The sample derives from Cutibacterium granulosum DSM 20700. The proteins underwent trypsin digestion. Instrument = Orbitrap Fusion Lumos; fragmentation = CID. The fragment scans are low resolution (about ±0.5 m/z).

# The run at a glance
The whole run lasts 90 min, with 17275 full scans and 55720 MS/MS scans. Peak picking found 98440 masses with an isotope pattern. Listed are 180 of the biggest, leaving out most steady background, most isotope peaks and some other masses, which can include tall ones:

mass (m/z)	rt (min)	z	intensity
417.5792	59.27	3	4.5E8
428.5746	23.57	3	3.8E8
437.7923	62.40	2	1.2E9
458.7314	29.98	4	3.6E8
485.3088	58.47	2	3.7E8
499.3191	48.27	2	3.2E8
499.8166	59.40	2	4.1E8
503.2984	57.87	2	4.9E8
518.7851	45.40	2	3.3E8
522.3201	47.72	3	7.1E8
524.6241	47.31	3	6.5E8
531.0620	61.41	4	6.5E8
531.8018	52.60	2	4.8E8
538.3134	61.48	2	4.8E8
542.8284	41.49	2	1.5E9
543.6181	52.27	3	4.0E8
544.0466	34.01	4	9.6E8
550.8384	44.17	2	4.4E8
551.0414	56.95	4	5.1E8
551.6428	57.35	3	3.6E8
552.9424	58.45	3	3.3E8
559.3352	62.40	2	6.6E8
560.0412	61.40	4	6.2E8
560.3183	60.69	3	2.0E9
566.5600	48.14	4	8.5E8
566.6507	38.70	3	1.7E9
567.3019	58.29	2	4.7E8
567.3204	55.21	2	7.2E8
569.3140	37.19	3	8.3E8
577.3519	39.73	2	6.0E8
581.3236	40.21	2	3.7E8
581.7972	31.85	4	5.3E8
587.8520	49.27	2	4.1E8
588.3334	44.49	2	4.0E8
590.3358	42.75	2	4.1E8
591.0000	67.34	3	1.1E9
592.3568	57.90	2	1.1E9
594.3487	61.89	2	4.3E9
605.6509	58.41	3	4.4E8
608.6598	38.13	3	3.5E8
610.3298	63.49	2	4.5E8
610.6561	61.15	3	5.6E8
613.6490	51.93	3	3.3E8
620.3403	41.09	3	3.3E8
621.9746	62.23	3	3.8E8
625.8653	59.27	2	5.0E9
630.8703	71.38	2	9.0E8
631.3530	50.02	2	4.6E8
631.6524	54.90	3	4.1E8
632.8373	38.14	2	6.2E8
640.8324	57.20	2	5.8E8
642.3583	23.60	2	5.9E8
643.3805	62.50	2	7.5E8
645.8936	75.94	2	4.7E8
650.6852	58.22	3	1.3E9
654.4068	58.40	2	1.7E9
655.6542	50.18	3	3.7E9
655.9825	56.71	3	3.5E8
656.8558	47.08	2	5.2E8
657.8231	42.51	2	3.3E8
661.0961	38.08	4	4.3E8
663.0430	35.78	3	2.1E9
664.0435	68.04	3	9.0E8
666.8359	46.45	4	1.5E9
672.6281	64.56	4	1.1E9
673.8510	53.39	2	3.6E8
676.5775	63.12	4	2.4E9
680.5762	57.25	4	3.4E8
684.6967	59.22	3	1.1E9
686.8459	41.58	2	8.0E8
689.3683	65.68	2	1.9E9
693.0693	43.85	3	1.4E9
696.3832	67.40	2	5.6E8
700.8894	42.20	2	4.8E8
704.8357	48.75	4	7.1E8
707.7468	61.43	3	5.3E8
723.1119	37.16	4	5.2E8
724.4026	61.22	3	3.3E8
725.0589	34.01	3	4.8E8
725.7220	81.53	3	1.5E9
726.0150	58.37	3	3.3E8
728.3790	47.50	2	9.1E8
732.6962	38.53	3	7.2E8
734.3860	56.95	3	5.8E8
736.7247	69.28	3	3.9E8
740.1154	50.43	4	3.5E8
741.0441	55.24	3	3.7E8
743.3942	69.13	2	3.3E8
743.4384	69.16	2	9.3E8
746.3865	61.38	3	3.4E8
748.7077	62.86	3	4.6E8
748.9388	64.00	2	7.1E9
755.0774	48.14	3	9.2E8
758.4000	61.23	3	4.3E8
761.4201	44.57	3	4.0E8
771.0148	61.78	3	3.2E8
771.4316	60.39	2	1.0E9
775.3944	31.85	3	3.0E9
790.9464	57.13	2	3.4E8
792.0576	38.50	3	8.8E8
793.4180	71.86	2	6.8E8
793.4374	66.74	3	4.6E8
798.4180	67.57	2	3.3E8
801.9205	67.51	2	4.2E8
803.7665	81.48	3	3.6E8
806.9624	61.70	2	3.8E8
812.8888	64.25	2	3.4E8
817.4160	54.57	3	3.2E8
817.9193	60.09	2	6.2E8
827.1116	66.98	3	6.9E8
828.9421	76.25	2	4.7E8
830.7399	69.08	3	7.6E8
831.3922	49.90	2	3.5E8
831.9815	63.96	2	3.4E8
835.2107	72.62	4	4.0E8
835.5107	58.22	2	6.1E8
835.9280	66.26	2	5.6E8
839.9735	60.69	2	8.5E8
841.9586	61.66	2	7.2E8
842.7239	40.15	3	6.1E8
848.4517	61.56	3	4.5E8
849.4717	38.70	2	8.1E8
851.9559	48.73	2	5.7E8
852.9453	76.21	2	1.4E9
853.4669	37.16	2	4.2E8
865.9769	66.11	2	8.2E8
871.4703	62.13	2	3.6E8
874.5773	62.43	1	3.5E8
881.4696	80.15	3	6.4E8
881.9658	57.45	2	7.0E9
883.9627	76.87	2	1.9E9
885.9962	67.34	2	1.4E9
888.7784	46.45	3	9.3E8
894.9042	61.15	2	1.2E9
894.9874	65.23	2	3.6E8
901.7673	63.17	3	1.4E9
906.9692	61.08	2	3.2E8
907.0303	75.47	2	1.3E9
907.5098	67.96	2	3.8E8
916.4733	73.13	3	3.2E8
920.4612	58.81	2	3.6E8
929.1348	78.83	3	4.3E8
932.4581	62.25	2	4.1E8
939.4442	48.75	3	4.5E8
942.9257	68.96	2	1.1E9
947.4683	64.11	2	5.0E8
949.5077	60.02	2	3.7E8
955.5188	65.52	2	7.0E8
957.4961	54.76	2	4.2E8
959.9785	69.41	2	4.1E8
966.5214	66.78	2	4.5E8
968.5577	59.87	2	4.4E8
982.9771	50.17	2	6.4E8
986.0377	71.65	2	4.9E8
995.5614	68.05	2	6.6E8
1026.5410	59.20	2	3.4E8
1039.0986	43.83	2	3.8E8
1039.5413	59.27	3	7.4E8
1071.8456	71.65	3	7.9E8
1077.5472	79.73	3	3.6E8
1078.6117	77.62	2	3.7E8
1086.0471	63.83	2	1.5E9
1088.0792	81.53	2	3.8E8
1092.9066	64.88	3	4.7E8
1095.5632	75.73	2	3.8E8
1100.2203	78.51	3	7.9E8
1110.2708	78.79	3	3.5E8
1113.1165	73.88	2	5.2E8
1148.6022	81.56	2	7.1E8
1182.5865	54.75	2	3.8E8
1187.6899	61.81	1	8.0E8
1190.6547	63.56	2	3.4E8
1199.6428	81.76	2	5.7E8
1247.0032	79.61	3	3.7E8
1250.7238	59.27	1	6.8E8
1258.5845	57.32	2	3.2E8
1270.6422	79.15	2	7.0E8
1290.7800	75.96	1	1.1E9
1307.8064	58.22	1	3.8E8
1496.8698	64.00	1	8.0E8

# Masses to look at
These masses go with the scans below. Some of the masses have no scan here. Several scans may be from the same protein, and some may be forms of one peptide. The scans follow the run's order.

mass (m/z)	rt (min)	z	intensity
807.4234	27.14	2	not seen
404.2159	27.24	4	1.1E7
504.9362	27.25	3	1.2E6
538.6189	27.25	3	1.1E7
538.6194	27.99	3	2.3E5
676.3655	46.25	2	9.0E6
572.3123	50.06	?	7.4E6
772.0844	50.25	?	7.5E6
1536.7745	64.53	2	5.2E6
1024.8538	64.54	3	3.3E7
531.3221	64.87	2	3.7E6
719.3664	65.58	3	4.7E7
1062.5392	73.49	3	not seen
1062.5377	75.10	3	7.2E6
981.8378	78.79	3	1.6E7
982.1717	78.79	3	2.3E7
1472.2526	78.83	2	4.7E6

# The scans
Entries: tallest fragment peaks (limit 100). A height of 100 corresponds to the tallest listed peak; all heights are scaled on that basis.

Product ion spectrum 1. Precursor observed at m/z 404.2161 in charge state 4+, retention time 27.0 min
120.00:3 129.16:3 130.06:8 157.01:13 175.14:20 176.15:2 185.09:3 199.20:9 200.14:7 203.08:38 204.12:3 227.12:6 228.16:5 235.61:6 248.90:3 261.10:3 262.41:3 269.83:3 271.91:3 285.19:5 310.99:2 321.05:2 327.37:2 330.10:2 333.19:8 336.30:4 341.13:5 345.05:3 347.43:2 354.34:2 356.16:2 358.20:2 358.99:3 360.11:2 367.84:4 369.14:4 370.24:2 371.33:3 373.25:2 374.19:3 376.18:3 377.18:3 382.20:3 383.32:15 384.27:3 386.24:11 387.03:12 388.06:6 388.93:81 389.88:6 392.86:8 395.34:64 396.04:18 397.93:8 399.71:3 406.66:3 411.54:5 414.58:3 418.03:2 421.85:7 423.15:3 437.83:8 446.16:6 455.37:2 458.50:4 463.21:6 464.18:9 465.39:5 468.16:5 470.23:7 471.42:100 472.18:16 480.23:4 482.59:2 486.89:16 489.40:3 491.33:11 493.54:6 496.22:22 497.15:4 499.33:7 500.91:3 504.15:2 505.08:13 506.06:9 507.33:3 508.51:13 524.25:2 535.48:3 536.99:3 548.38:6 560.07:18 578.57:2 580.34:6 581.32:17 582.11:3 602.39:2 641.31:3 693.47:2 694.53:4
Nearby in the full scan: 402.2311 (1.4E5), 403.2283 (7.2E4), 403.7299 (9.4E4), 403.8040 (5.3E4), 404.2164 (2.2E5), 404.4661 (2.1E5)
Candidate sequences:
#1 TTTTHFLTAAVHASR (0.99)
Source protein: Lipid II isoglutaminyl synthase (glutamine-hydrolyzing) subunit MurT (murT, A0A9X5LV48)
Fragment ions:
  175.14 y1+
  203.08 b2+
  333.19 y3+
  392.86 b7-H2O++
  437.83 y12+++
  470.23 y4+
  471.42 y13+++
  505.08 y14+++

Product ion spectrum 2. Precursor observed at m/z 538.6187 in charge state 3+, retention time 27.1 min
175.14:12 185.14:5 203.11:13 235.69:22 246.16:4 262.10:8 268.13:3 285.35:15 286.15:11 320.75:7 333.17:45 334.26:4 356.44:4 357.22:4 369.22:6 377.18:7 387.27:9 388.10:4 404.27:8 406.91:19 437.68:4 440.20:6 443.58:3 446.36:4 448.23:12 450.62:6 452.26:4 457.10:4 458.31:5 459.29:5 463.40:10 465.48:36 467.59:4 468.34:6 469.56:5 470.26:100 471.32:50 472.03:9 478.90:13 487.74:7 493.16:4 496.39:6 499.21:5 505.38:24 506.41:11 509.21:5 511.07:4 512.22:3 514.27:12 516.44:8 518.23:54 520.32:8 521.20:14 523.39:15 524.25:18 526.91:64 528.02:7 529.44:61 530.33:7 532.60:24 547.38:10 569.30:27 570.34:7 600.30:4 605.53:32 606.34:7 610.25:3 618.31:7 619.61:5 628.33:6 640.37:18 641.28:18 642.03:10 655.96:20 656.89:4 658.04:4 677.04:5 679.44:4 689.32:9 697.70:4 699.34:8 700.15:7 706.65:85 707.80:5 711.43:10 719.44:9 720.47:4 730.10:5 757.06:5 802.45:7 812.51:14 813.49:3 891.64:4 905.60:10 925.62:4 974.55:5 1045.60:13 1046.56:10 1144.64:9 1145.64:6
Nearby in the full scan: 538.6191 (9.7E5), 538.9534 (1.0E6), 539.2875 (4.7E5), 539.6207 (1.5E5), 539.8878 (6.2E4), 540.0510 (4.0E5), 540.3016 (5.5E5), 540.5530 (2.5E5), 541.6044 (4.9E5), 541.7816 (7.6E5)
Same neutral mass as scan 1, in a different charge state and at about the same time. Shared peaks include scan 1's b2+, y1+, y3+ and y4+.
Candidate sequences:
#1 TTTTHFLTAAVHASR (0.99)
Source protein: Lipid II isoglutaminyl synthase (glutamine-hydrolyzing) subunit MurT (murT, A0A9X5LV48)
Fragment ions:
  175.14 y1+
  185.14 b2-H2O+
  203.11 b2+
  235.69 y4++
  262.10 y2+
  285.35 y5++
  333.17 y3+
  387.27 b4-H2O+
  406.91 y8++
  463.40 y9++
  470.26 y4+
  478.90 b9-H2O++
  487.74 b9++
  514.27 a5+ or b10-H2O++
  523.39 b10++
  524.25 b5-H2O+
  532.60 precursor-H2O+++
  569.30 y5+
  570.34 y5+ iso1
  605.53 y11++
  640.37 y6+
  655.96 y12++
  677.04 b13++
  689.32 b6+
  706.65 y13++
  711.43 y7+
  757.06 y14++
  802.45 b7+
  812.51 y8+
  813.49 y8+ iso1
  925.62 y9+
  974.55 b9+
  1045.60 b10+
  1046.56 b10+ iso1
  1144.64 b11+
  1145.64 b11+ iso1

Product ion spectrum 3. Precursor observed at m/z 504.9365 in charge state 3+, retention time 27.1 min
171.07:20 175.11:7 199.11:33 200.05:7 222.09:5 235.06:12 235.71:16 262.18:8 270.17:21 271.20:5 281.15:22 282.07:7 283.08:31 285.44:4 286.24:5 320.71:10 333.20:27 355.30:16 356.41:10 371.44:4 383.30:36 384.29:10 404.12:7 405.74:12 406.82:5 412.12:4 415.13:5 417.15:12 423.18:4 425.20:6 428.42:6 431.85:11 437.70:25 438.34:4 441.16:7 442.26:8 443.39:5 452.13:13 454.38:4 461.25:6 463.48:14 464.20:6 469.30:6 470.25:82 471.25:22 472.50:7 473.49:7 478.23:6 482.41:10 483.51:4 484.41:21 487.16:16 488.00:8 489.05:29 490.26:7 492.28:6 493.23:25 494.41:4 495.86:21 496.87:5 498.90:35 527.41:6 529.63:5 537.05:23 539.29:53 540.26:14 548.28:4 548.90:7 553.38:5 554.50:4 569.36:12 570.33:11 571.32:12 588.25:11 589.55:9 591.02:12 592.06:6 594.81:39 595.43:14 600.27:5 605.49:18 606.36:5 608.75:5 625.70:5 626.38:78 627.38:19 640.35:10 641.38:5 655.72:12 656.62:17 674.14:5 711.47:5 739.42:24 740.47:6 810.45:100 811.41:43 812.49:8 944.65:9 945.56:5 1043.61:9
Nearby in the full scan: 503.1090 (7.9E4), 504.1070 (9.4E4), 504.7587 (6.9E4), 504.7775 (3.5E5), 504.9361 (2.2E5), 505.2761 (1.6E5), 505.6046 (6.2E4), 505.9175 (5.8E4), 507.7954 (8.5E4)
Against scan 2, this peptide measures about 101.05 Da lighter. The two peak together, so the shorter may have broken off the longer in the ion source. Recurring here: that scan's y4+, y4++, y5+, y6+, y7+, y9++, y11++ and y12++. Moved by the same mass, divided by the ion's charge: that scan's b6+ to 588.25 (b5+ here), b10+ to 944.65 (b9+ here), b11+ to 1043.61 (b10+ here), b13++ to 626.38 (b12++ here).
Candidate sequences:
#1 TTTHFLTAAVHASR (0.99)
Source protein: Lipid II isoglutaminyl synthase (glutamine-hydrolyzing) subunit MurT (murT, A0A9X5LV48)
Fragment ions:
  235.71 y4++
  262.18 y2+
  320.71 y6++
  333.20 y3+
  423.18 b4-H2O+
  437.70 b8++ or y12+++
  441.16 b4+
  463.48 y9++
  470.25 y4+
  471.25 y4+ iso1
  498.90 precursor-H2O+++
  537.05 y10++
  569.36 y5+
  588.25 b5+
  591.02 b11++
  605.49 y11++
  626.38 b12++
  640.35 y6+
  641.38 y6+ iso1
  655.72 y12++
  711.47 y7+
  944.65 b9+
  945.56 b9+ iso1
  1043.61 b10+

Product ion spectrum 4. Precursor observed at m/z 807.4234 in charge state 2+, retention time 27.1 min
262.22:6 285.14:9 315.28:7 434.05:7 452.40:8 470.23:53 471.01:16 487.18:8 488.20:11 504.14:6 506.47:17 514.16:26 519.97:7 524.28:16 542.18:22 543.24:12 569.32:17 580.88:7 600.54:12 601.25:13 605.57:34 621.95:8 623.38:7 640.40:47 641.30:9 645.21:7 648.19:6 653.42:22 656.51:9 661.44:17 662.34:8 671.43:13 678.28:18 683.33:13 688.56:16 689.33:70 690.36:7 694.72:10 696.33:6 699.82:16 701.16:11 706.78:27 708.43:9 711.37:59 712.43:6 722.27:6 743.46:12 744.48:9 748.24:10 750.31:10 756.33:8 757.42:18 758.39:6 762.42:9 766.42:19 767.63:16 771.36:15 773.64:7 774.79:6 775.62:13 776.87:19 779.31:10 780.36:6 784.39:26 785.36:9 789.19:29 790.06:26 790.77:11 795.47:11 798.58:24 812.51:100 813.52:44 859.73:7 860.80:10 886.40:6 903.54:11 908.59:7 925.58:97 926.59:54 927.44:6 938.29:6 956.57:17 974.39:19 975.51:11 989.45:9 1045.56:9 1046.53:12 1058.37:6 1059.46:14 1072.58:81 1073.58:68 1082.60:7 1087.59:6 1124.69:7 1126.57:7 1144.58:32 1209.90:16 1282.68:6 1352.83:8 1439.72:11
Same neutral mass as scan 2, in a different charge state and at about the same time. The peaks in common include that scan's y2+, y4+, y5+, y6+, y7+, y8+, y9+ and y11++.
Candidate sequences:
#1 TTTTHFLTAAVHASR (0.99)
Source protein: Lipid II isoglutaminyl synthase (glutamine-hydrolyzing) subunit MurT (murT, A0A9X5LV48)
Fragment ions:
  262.22 y2+
  315.28 y3-H2O+
  470.23 y4+
  524.28 b5-H2O+
  542.18 b5+
  569.32 y5+
  605.57 y11++
  623.38 y6-NH3+
  640.40 y6+
  641.30 y6+ iso1
  689.33 b6+
  690.36 b6+ iso1
  711.37 y7+
  712.43 y7+ iso1
  784.39 b7-H2O+
  785.36 b7-H2O+ iso1
  798.58 precursor-H2O++
  812.51 y8+
  813.52 y8+ iso1
  886.40 b8-NH3+
  903.54 b8+
  925.58 y9+
  926.59 y9+ iso1
  956.57 b9-H2O+
  974.39 b9+
  975.51 b9+ iso1
  1045.56 b10+
  1072.58 y10+
  1073.58 y10+ iso1
  1126.57 b11-H2O+
  1144.58 b11+
  1439.72 b14+

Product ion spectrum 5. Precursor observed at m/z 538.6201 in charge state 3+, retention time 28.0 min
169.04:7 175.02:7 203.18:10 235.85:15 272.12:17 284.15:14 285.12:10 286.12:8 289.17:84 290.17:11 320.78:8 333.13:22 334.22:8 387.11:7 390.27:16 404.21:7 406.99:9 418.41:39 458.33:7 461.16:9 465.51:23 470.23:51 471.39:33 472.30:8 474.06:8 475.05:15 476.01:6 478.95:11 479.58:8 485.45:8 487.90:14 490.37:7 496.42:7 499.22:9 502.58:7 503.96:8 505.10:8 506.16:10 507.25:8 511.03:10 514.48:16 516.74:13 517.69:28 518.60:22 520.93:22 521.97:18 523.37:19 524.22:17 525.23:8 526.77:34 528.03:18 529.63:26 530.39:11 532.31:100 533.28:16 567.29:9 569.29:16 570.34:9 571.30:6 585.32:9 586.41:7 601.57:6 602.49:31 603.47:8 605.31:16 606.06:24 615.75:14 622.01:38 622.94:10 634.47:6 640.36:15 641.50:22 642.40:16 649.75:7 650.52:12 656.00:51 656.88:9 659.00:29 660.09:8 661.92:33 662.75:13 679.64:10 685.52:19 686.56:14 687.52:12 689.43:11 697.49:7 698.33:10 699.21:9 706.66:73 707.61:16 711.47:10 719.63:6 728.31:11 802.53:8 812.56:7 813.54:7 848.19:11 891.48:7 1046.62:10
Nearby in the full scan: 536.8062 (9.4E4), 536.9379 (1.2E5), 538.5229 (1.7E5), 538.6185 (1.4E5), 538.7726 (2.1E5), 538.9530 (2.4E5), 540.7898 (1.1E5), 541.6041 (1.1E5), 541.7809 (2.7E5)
Same neutral mass as scan 1, at another charge. Shared peaks include scan 1's b2+, y3+ and y4+.
Candidate sequences:
#1 TTTTHFLTAAVHASR (0.99)
Source protein: Lipid II isoglutaminyl synthase (glutamine-hydrolyzing) subunit MurT (murT, A0A9X5LV48)
Fragment ions:
  203.18 b2+
  235.85 y4++
  320.78 y6++
  333.13 y3+
  387.11 b4-H2O+
  406.99 y8++
  470.23 y4+
  487.90 b9++
  523.37 b10++
  569.29 y5+
  605.31 y11++
  640.36 y6+
  641.50 b12++
  656.00 y12++
  689.43 b6+
  697.49 y13-H2O++
  706.66 y13++
  711.47 y7+ or b14-H2O++
  802.53 b7+
  812.56 y8+

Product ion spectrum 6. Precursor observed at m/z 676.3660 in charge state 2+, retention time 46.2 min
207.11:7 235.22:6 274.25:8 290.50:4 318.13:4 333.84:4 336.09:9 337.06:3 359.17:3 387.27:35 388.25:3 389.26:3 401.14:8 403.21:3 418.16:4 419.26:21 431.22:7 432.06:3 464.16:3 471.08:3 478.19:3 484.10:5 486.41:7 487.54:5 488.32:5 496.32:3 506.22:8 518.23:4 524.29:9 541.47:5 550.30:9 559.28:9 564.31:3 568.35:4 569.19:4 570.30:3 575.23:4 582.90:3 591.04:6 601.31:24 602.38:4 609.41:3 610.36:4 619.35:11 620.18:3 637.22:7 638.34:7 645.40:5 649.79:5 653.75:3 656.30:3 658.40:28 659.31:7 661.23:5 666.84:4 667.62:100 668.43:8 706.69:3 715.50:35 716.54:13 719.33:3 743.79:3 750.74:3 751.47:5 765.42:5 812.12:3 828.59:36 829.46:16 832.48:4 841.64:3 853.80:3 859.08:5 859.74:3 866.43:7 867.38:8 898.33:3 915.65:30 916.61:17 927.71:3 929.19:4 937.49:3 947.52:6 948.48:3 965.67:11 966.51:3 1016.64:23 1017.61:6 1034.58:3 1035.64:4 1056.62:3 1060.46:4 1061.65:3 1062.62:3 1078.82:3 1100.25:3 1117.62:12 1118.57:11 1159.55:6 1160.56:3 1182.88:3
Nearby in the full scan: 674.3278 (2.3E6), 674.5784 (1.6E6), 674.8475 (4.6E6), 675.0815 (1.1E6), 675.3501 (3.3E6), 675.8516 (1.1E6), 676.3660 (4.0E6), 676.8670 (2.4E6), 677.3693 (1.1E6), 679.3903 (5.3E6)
Candidate sequences:
#1 YATTSINDVLVR (0.99)
Source protein: Lipid II isoglutaminyl synthase (glutamine-hydrolyzing) subunit MurT (murT, A0A9X5LV48)
Fragment ions:
  207.11 a2+
  235.22 b2+
  274.25 y2+
  318.13 b3-H2O+
  336.09 b3+
  387.27 y3+
  388.25 y3+ iso1
  419.26 b4-H2O+
  486.41 y4+
  496.32 a5+
  506.22 b5-H2O+
  524.29 b5+
  550.30 y10-H2O++
  559.28 y10++
  601.31 y5+
  602.38 y5+ iso1
  619.35 b6-H2O+
  620.18 b6-H2O+ iso1
  667.62 precursor-H2O++
  715.50 y6+
  716.54 y6+ iso1
  751.47 b7+
  828.59 y7+
  829.46 y7+ iso1
  866.43 b8+
  915.65 y8+
  916.61 y8+ iso1
  947.52 b9-H2O+
  965.67 b9+
  966.51 b9+ iso1
  1016.64 y9+
  1017.61 y9+ iso1
  1117.62 y10+
  1118.57 y10+ iso1

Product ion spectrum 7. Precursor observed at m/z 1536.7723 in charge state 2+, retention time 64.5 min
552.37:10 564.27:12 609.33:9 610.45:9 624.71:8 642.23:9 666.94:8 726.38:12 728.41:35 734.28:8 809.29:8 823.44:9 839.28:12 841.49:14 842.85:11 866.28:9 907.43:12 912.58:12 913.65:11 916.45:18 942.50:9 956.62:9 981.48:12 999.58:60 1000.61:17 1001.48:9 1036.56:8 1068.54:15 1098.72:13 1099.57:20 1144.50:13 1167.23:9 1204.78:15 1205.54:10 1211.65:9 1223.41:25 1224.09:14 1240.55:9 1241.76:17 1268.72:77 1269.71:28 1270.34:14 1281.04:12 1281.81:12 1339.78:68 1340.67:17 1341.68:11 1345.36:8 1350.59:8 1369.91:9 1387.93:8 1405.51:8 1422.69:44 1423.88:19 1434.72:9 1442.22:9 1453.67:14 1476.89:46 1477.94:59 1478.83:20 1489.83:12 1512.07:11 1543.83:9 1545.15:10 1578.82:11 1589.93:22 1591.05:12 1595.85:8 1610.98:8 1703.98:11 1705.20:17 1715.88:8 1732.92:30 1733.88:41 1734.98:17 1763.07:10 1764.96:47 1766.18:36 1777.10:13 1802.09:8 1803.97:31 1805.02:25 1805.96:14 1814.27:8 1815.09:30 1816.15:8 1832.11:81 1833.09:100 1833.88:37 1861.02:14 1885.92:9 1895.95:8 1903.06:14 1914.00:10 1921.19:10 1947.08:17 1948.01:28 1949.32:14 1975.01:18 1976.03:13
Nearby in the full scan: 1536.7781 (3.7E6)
Candidate sequences:
#1 GIEPDDIVTNADGANLHAGIVSALGQAPEAR selected as M+1 (0.30)
#2 GIEPDDIVTNADGAN(+0.98)LHAGIVSALGQAPEAR (0.30)
#3 GIEPDDIVTN(+0.98)ADGANLHAGIVSALGQAPEAR (0.20)
#4 something else (0.20)
Source protein: Lipid II isoglutaminyl synthase (glutamine-hydrolyzing) subunit MurT (murT, A0A9X5LV48), if the peptide is right
Fragment ions (best match):
  609.33 b6-H2O+
  728.41 y7+
  841.49 y8+
  912.58 y9+
  999.58 y10+
  1000.61 y10+ iso1
  1036.56 b10-H2O+
  1098.72 y11+
  1211.65 y12+
  1240.55 b12+
  1268.72 y13+
  1269.71 y13+ iso1
  1339.78 y14+
  1350.59 b14-H2O+
  1476.89 y15+
  1578.82 b16-NH3+
  1589.93 y16+
  1591.05 y16+ iso1
  1595.85 b16+
  1703.98 y17+
  1715.88 b17-NH3+
  1732.92 b17+
  1803.97 b18+
  1805.02 b18+ iso1
  1832.11 y19+
  1833.09 y19+ iso1
  1861.02 b19+
  1947.08 y20+

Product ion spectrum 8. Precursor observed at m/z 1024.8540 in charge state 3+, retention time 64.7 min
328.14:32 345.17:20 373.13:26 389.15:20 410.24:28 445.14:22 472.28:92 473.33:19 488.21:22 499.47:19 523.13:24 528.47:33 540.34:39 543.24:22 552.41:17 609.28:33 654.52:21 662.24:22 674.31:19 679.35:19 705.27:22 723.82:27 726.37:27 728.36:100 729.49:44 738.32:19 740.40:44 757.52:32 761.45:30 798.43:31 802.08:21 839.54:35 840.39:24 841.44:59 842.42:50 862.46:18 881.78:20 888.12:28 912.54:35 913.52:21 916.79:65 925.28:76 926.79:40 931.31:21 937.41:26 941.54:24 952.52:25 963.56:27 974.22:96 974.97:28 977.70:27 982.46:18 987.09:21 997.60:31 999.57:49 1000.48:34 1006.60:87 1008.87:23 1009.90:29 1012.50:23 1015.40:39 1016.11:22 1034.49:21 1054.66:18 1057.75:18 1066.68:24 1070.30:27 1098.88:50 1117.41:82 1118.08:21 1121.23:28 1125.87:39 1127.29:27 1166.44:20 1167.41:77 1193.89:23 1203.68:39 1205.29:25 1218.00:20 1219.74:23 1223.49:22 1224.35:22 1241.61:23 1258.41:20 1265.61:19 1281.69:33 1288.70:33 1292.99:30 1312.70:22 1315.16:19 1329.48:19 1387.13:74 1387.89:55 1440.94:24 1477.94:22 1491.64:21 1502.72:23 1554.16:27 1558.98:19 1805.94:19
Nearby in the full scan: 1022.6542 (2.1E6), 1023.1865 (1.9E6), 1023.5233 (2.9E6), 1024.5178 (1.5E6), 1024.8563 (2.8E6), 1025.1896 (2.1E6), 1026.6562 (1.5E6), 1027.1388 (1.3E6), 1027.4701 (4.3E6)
Candidate sequences:
#1 GIEPDDIVTNADGANLHAGIVSALGQAPEAR selected as M+1 (0.50)
#2 GIEPDDIVTN(+0.98)ADGANLHAGIVSALGQAPEAR (0.15)
#3 GIEPDDIVTNADGAN(+0.98)LHAGIVSALGQAPEAR (0.10)
#4 something else (0.25)
Source protein: Lipid II isoglutaminyl synthase (glutamine-hydrolyzing) subunit MurT (murT, A0A9X5LV48), if the peptide is right
Fragment ions (best match):
  472.28 y4+
  473.33 y4+ iso1
  543.24 y5+
  609.28 b6-H2O+
  728.36 y7+
  729.49 y7+ iso1
  740.40 b7+
  798.43 b16++
  839.54 b8+
  840.39 b8+ iso1
  841.44 y8+
  888.12 y18++
  912.54 y9+
  913.52 y9+ iso1
  916.79 y19++
  931.31 b19++
  974.22 y20++
  999.57 y10+
  1000.48 y10+ iso1
  1009.90 y21++
  1054.66 b10+
  1057.75 y22-H2O++
  1066.68 y22++
  1117.41 y23++
  1223.49 y25++ or b12-NH3+
  1387.13 y28++

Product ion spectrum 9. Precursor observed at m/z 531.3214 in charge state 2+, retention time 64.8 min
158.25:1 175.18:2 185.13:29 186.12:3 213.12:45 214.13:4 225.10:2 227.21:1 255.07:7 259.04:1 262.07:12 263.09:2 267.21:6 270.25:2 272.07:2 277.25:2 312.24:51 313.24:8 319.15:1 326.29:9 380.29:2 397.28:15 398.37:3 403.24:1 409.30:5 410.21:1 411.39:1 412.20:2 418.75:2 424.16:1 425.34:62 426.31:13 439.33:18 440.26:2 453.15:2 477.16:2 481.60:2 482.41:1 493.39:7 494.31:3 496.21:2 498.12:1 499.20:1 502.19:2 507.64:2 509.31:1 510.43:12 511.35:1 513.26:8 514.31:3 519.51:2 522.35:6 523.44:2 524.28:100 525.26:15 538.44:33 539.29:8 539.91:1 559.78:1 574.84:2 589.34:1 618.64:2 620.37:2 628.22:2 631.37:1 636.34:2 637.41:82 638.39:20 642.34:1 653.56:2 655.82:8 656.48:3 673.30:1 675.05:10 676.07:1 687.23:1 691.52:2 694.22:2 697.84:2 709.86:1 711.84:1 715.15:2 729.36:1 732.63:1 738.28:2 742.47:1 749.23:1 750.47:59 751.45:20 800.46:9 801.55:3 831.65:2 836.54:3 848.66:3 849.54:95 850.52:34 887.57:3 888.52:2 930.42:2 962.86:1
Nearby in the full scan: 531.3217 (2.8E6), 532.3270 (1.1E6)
Candidate sequences:
#1 VLVLLN(+0.98)FSR (0.98)
Source protein: Lipid II isoglutaminyl synthase (glutamine-hydrolyzing) subunit MurT (murT, A0A9X5LV48)
Fragment ions:
  185.13 a2+
  213.12 b2+
  262.07 y2+
  312.24 b3+
  397.28 a4+
  409.30 y3+
  410.21 y3+ iso1
  425.34 b4+
  426.31 b4+ iso1
  510.43 a5+
  522.35 precursor-H2O++
  524.28 y4+
  525.26 y4+ iso1
  538.44 b5+
  539.29 b5+ iso1
  636.34 b6-NH3+
  637.41 y5+
  638.39 y5+ iso1
  750.47 y6+
  751.45 y6+ iso1
  800.46 b7+
  801.55 b7+ iso1
  849.54 y7+
  850.52 y7+ iso1
  887.57 b8+
  888.52 b8+ iso1

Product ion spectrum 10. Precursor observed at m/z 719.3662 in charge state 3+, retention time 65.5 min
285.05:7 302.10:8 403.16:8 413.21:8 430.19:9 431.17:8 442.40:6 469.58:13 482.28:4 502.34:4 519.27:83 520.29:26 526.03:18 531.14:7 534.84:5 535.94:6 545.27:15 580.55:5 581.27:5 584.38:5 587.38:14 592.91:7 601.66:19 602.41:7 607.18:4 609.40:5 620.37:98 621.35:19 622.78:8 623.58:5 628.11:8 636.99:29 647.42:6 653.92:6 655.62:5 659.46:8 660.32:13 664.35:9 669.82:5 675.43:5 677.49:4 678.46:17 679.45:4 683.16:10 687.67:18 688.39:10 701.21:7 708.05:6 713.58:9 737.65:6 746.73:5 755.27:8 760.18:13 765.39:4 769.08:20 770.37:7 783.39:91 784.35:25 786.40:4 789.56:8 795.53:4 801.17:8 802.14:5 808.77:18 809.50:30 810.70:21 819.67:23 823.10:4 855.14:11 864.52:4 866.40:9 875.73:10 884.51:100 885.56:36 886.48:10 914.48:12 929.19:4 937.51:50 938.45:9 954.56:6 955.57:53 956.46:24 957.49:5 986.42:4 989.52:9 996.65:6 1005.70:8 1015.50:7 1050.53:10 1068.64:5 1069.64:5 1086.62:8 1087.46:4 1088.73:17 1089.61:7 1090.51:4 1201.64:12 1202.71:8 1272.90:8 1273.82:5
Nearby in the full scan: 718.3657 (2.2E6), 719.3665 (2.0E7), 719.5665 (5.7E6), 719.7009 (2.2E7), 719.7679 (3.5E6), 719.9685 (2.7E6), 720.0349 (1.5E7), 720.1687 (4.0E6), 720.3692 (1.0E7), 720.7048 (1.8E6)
Candidate sequences:
#1 WDQPHPIDVLATYTPFQK (0.99)
Source protein: Lipid II isoglutaminyl synthase (glutamine-hydrolyzing) subunit MurT (murT, A0A9X5LV48)
Fragment ions:
  302.10 b2+
  413.21 b3-NH3+
  430.19 b3+
  502.34 y4-NH3+
  519.27 y4+
  520.29 y4+ iso1
  534.84 y9++
  584.38 y10++
  601.66 b10++
  602.41 y5-H2O+
  620.37 y5+
  621.35 y5+ iso1
  636.99 b11++
  664.35 b5+
  678.46 b12-H2O++
  687.67 b12++
  713.58 precursor-H2O+++
  765.39 y6-H2O+
  769.08 b13++
  783.39 y6+
  784.35 y6+ iso1
  819.67 b14++
  855.14 y15-H2O++
  866.40 y7-H2O+
  884.51 y7+
  885.56 y7+ iso1
  937.51 y8-H2O+
  955.57 y8+
  956.46 y8+ iso1
  989.52 b8+
  1005.70 b17++
  1068.64 y9+
  1201.64 b10+
  1202.71 b10+ iso1

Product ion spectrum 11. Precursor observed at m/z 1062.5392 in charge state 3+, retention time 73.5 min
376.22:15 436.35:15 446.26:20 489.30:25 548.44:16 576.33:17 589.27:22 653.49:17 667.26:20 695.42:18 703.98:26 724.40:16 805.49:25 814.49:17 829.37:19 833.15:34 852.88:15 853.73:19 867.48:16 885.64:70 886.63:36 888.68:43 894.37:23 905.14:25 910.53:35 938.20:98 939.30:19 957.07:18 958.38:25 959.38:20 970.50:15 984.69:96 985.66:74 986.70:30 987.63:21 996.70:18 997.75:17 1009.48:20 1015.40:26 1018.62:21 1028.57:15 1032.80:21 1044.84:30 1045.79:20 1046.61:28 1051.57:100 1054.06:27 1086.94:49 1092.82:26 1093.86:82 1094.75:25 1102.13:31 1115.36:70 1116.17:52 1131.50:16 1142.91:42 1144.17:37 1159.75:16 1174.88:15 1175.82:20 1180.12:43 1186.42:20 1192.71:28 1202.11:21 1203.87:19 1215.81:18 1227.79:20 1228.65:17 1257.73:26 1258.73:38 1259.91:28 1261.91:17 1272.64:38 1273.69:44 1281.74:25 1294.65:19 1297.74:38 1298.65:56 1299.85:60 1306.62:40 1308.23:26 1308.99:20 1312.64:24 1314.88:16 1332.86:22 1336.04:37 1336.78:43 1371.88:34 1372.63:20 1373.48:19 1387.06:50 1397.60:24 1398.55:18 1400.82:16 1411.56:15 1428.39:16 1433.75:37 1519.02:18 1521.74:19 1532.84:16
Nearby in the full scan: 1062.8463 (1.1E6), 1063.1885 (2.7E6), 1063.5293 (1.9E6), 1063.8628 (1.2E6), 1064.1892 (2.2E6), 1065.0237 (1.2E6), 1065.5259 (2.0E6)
Candidate sequences:
#1 EALEEAGEEGPTVVANAADPLIVWAAQAAHR (0.90)
Source protein: Lipid II isoglutaminyl synthase (glutamine-hydrolyzing) subunit MurT (murT, A0A9X5LV48)
Fragment ions:
  653.49 y6+
  724.40 y7+
  829.37 b8+
  910.53 y8+
  958.38 b9+
  1009.48 y9+
  1015.40 b10+
  1032.80 b21++
  1272.64 y25++
  1294.65 b13-H2O+
  1312.64 b13+
  1332.86 y12+
  1411.56 b14+
  1519.02 y14+

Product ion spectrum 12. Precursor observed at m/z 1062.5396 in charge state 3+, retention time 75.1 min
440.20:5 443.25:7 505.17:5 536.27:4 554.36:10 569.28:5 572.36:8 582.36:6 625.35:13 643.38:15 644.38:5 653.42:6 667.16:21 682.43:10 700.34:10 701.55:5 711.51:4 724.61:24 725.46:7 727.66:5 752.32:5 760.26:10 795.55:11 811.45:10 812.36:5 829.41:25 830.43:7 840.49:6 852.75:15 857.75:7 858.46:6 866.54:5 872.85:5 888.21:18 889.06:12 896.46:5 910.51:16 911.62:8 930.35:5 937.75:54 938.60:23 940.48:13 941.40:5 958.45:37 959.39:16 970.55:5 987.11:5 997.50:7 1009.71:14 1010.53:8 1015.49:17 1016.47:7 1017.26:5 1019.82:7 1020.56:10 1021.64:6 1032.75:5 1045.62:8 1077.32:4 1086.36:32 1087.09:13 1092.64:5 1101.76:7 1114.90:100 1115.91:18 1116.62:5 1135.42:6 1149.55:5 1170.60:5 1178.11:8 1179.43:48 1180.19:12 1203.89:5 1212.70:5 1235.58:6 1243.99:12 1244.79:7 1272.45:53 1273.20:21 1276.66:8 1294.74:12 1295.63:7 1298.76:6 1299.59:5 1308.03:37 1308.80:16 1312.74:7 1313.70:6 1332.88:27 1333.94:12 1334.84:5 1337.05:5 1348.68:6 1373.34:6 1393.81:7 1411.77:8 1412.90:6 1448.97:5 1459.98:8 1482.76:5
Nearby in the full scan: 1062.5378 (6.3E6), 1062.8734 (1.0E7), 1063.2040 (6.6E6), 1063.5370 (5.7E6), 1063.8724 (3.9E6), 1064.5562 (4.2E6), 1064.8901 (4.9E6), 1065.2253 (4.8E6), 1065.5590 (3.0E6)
The same precursor as scan 11, but 2 min later. Shared peaks include scan 11's b10+, b13+, b14+, y6+, y8+, y9+, y12+ and y25++.
Candidate sequences:
#1 EALEEAGEEGPTVVANAADPLIVWAAQAAHR (0.99)
Source protein: Lipid II isoglutaminyl synthase (glutamine-hydrolyzing) subunit MurT (murT, A0A9X5LV48)
Fragment ions:
  443.25 b4+
  554.36 b5-H2O+
  572.36 b5+
  582.36 y5+
  625.35 b6-H2O+
  643.38 b6+
  644.38 b6+ iso1
  653.42 y6+
  667.16 y12++
  682.43 b7-H2O+
  700.34 b7+
  760.26 y14++
  795.55 y15++
  811.45 b8-H2O+
  812.36 b8-H2O+ iso1
  829.41 b8+
  830.43 b8+ iso1
  852.75 y16++
  888.21 y17++
  910.51 y8+
  911.62 y8+ iso1
  937.75 y18++
  940.48 b9-H2O+
  941.40 b9-H2O+ iso1
  958.45 b9+
  959.39 b9+ iso1
  987.11 y19++
  997.50 b10-H2O+
  1009.71 y9+
  1010.53 y9+ iso1
  1015.49 b10+
  1016.47 b10+ iso1
  1086.36 y21++
  1114.90 y22++
  1179.43 y23++
  1243.99 y24++
  1272.45 y25++
  1308.03 y26++
  1312.74 b13+
  1313.70 b13+ iso1
  1332.88 y12+
  1333.94 y12+ iso1
  1411.77 b14+
  1412.90 b14+ iso1
  1482.76 b15+

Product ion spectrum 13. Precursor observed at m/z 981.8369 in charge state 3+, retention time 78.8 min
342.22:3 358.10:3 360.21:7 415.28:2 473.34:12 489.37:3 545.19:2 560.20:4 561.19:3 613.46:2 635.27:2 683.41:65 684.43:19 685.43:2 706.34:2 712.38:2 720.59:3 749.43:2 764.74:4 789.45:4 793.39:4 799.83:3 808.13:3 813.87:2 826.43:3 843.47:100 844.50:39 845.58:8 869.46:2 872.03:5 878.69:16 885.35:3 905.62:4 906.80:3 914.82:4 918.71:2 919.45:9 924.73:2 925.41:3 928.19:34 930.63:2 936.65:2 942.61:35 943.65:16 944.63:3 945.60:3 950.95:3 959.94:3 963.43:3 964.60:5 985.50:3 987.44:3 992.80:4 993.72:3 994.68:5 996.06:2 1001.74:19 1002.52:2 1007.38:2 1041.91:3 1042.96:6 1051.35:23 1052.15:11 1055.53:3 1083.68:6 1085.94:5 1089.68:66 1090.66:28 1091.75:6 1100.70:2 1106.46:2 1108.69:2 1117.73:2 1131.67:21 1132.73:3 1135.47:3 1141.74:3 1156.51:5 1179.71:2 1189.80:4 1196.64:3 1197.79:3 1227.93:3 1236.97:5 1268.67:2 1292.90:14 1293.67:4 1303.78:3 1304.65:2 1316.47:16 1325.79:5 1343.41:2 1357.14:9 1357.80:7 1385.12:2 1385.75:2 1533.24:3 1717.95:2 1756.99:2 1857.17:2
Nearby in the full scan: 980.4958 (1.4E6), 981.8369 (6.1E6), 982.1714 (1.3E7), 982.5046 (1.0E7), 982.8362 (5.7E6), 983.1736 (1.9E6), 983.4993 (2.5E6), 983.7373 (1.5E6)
Candidate sequences:
#1 LEYAGVDHVVIEDLSDVFVC(+57.02)PLLQGR (0.99)
Source protein: Lipid II isoglutaminyl synthase (glutamine-hydrolyzing) subunit MurT (murT, A0A9X5LV48)
Fragment ions:
  360.21 y3+
  473.34 y4+
  683.41 y6+
  684.43 y6+ iso1
  826.43 y7-NH3+
  843.47 y7+
  844.50 y7+ iso1
  878.69 b16++
  919.45 b17-H2O++ or b17-NH3++
  928.19 b17++
  942.61 y8+
  943.65 y8+ iso1
  1001.74 b18++
  1051.35 b19++
  1083.68 b10+
  1089.68 y9+
  1090.66 y9+ iso1
  1196.64 b11+
  1197.79 b11+ iso1
  1292.90 b23++
  1303.78 y11+
  1304.65 y11+ iso1
  1325.79 b12+
  1357.14 b24++

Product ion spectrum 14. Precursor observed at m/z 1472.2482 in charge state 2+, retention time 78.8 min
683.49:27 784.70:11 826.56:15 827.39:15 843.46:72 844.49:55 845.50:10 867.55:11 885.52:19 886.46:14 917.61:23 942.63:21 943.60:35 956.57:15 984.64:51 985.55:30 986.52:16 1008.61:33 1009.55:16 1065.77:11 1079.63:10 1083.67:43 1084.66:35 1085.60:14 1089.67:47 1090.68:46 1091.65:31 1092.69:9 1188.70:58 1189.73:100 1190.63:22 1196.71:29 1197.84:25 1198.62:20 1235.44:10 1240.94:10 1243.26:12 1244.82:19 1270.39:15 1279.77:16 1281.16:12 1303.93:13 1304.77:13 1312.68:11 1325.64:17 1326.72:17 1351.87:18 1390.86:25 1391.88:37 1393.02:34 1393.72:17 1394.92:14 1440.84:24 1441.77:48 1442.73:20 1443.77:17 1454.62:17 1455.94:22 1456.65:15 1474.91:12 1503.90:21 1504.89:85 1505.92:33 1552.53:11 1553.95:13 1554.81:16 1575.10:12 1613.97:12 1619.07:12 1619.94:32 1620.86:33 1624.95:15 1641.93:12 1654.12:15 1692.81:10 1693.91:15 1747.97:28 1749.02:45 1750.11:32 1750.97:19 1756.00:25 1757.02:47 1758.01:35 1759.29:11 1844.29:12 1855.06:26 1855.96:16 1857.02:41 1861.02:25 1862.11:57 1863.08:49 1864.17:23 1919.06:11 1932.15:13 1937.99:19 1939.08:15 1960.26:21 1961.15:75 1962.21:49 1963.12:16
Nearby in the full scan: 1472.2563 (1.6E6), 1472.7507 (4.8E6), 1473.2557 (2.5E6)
The same neutral mass as scan 13, in a different charge state and at about the same time. The peaks in common include scan 13's b10+, b11+, b12+, y6+, y7+, y8+, y9+ and y11+.
Candidate sequences:
#1 LEYAGVDHVVIEDLSDVFVC(+57.02)PLLQGR (0.99)
Source protein: Lipid II isoglutaminyl synthase (glutamine-hydrolyzing) subunit MurT (murT, A0A9X5LV48)
Fragment ions:
  683.49 y6+
  826.56 y7-NH3+
  843.46 y7+
  867.55 b8-H2O+
  885.52 b8+
  886.46 b8+ iso1
  942.63 y8+
  956.57 a9+
  984.64 b9+
  985.55 b9+ iso1
  1083.67 b10+
  1084.66 b10+ iso1
  1089.67 y9+
  1188.70 y10+
  1196.71 b11+
  1197.84 b11+ iso1
  1303.93 y11+
  1304.77 y11+ iso1
  1325.64 b12+
  1326.72 b12+ iso1
  1390.86 y12+
  1440.84 b13+
  1503.90 y13+
  1553.95 b14+
  1619.07 y14+
  1747.97 y15+
  1756.00 b16+
  1855.06 b17+
  1855.96 b17+ iso1
  1861.02 y16+
  1960.26 y17+

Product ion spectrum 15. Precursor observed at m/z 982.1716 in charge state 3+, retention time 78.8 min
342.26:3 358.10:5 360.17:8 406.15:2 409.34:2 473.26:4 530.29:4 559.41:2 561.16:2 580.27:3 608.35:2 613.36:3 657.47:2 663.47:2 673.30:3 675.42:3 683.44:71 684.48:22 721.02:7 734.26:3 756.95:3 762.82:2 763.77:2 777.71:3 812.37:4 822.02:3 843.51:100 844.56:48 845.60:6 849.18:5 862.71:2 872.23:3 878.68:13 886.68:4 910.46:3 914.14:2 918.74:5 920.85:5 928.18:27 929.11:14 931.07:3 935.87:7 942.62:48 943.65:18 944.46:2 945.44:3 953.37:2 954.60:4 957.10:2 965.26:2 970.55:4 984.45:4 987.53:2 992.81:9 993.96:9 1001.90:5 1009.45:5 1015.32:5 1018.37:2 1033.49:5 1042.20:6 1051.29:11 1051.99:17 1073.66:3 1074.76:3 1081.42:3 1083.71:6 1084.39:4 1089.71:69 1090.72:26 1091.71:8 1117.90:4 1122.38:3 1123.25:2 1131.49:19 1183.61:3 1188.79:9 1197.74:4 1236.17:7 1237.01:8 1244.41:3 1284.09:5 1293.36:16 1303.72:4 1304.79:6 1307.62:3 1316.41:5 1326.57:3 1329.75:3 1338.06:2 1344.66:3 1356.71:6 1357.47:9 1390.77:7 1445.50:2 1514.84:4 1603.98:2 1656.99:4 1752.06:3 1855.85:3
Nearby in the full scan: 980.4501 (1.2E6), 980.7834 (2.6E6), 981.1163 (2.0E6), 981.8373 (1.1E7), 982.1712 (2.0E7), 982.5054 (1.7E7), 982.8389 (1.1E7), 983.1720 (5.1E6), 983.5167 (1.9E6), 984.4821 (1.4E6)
Candidate sequences:
#1 LEYAGVDHVVIEDLSDVFVC(+57.02)PLLQGR selected as M+1 (0.99)
Source protein: Lipid II isoglutaminyl synthase (glutamine-hydrolyzing) subunit MurT (murT, A0A9X5LV48)
Fragment ions:
  360.17 y3+
  406.15 b3+
  473.26 y4+
  683.44 y6+
  684.48 y6+ iso1
  721.02 b13++
  843.51 y7+
  844.56 y7+ iso1
  878.68 b16++
  928.18 b17++
  931.07 y16++
  942.62 y8+
  943.65 y8+ iso1
  984.45 b9+
  992.81 b18-H2O++
  1051.29 b19++
  1083.71 b10+
  1089.71 y9+
  1090.72 y9+ iso1
  1131.49 b20++
  1188.79 y10+
  1236.17 b22++
  1303.72 y11+
  1356.71 b24++
  1390.77 y12+

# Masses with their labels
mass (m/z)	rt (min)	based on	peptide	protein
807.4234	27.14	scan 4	TTTTHFLTAAVHASR	murT
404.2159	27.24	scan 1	TTTTHFLTAAVHASR	murT
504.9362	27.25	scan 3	TTTHFLTAAVHASR	murT
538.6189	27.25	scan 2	TTTTHFLTAAVHASR	murT
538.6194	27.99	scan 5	TTTTHFLTAAVHASR	murT
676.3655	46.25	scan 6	YATTSINDVLVR	murT
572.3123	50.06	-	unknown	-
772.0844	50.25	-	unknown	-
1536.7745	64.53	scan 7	GIEPDDIVTNADGANLHAGIVSALGQAPEAR selected as M+1 (only a guess)	murT, if the peptide is right
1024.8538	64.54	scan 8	GIEPDDIVTNADGANLHAGIVSALGQAPEAR selected as M+1 (uncertain)	murT, if the peptide is right
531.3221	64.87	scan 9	VLVLLN(+0.98)FSR	murT
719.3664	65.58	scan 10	WDQPHPIDVLATYTPFQK	murT
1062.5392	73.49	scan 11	EALEEAGEEGPTVVANAADPLIVWAAQAAHR	murT
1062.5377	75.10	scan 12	EALEEAGEEGPTVVANAADPLIVWAAQAAHR	murT
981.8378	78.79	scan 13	LEYAGVDHVVIEDLSDVFVC(+57.02)PLLQGR	murT
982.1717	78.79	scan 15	LEYAGVDHVVIEDLSDVFVC(+57.02)PLLQGR selected as M+1	murT
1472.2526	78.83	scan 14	LEYAGVDHVVIEDLSDVFVC(+57.02)PLLQGR	murT

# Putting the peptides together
- Scans 1, 2, 3, 4, 5, 6, 9, 10, 11, 12, 13, 14 and 15: 7 peptides of Lipid II isoglutaminyl synthase (glutamine-hydrolyzing) subunit MurT (murT, A0A9X5LV48). These scans cover residues 27-41, 94-102, 120-150, 256-267 and 333-376 of its 384 residues. Scans 7 and 8 may belong here too.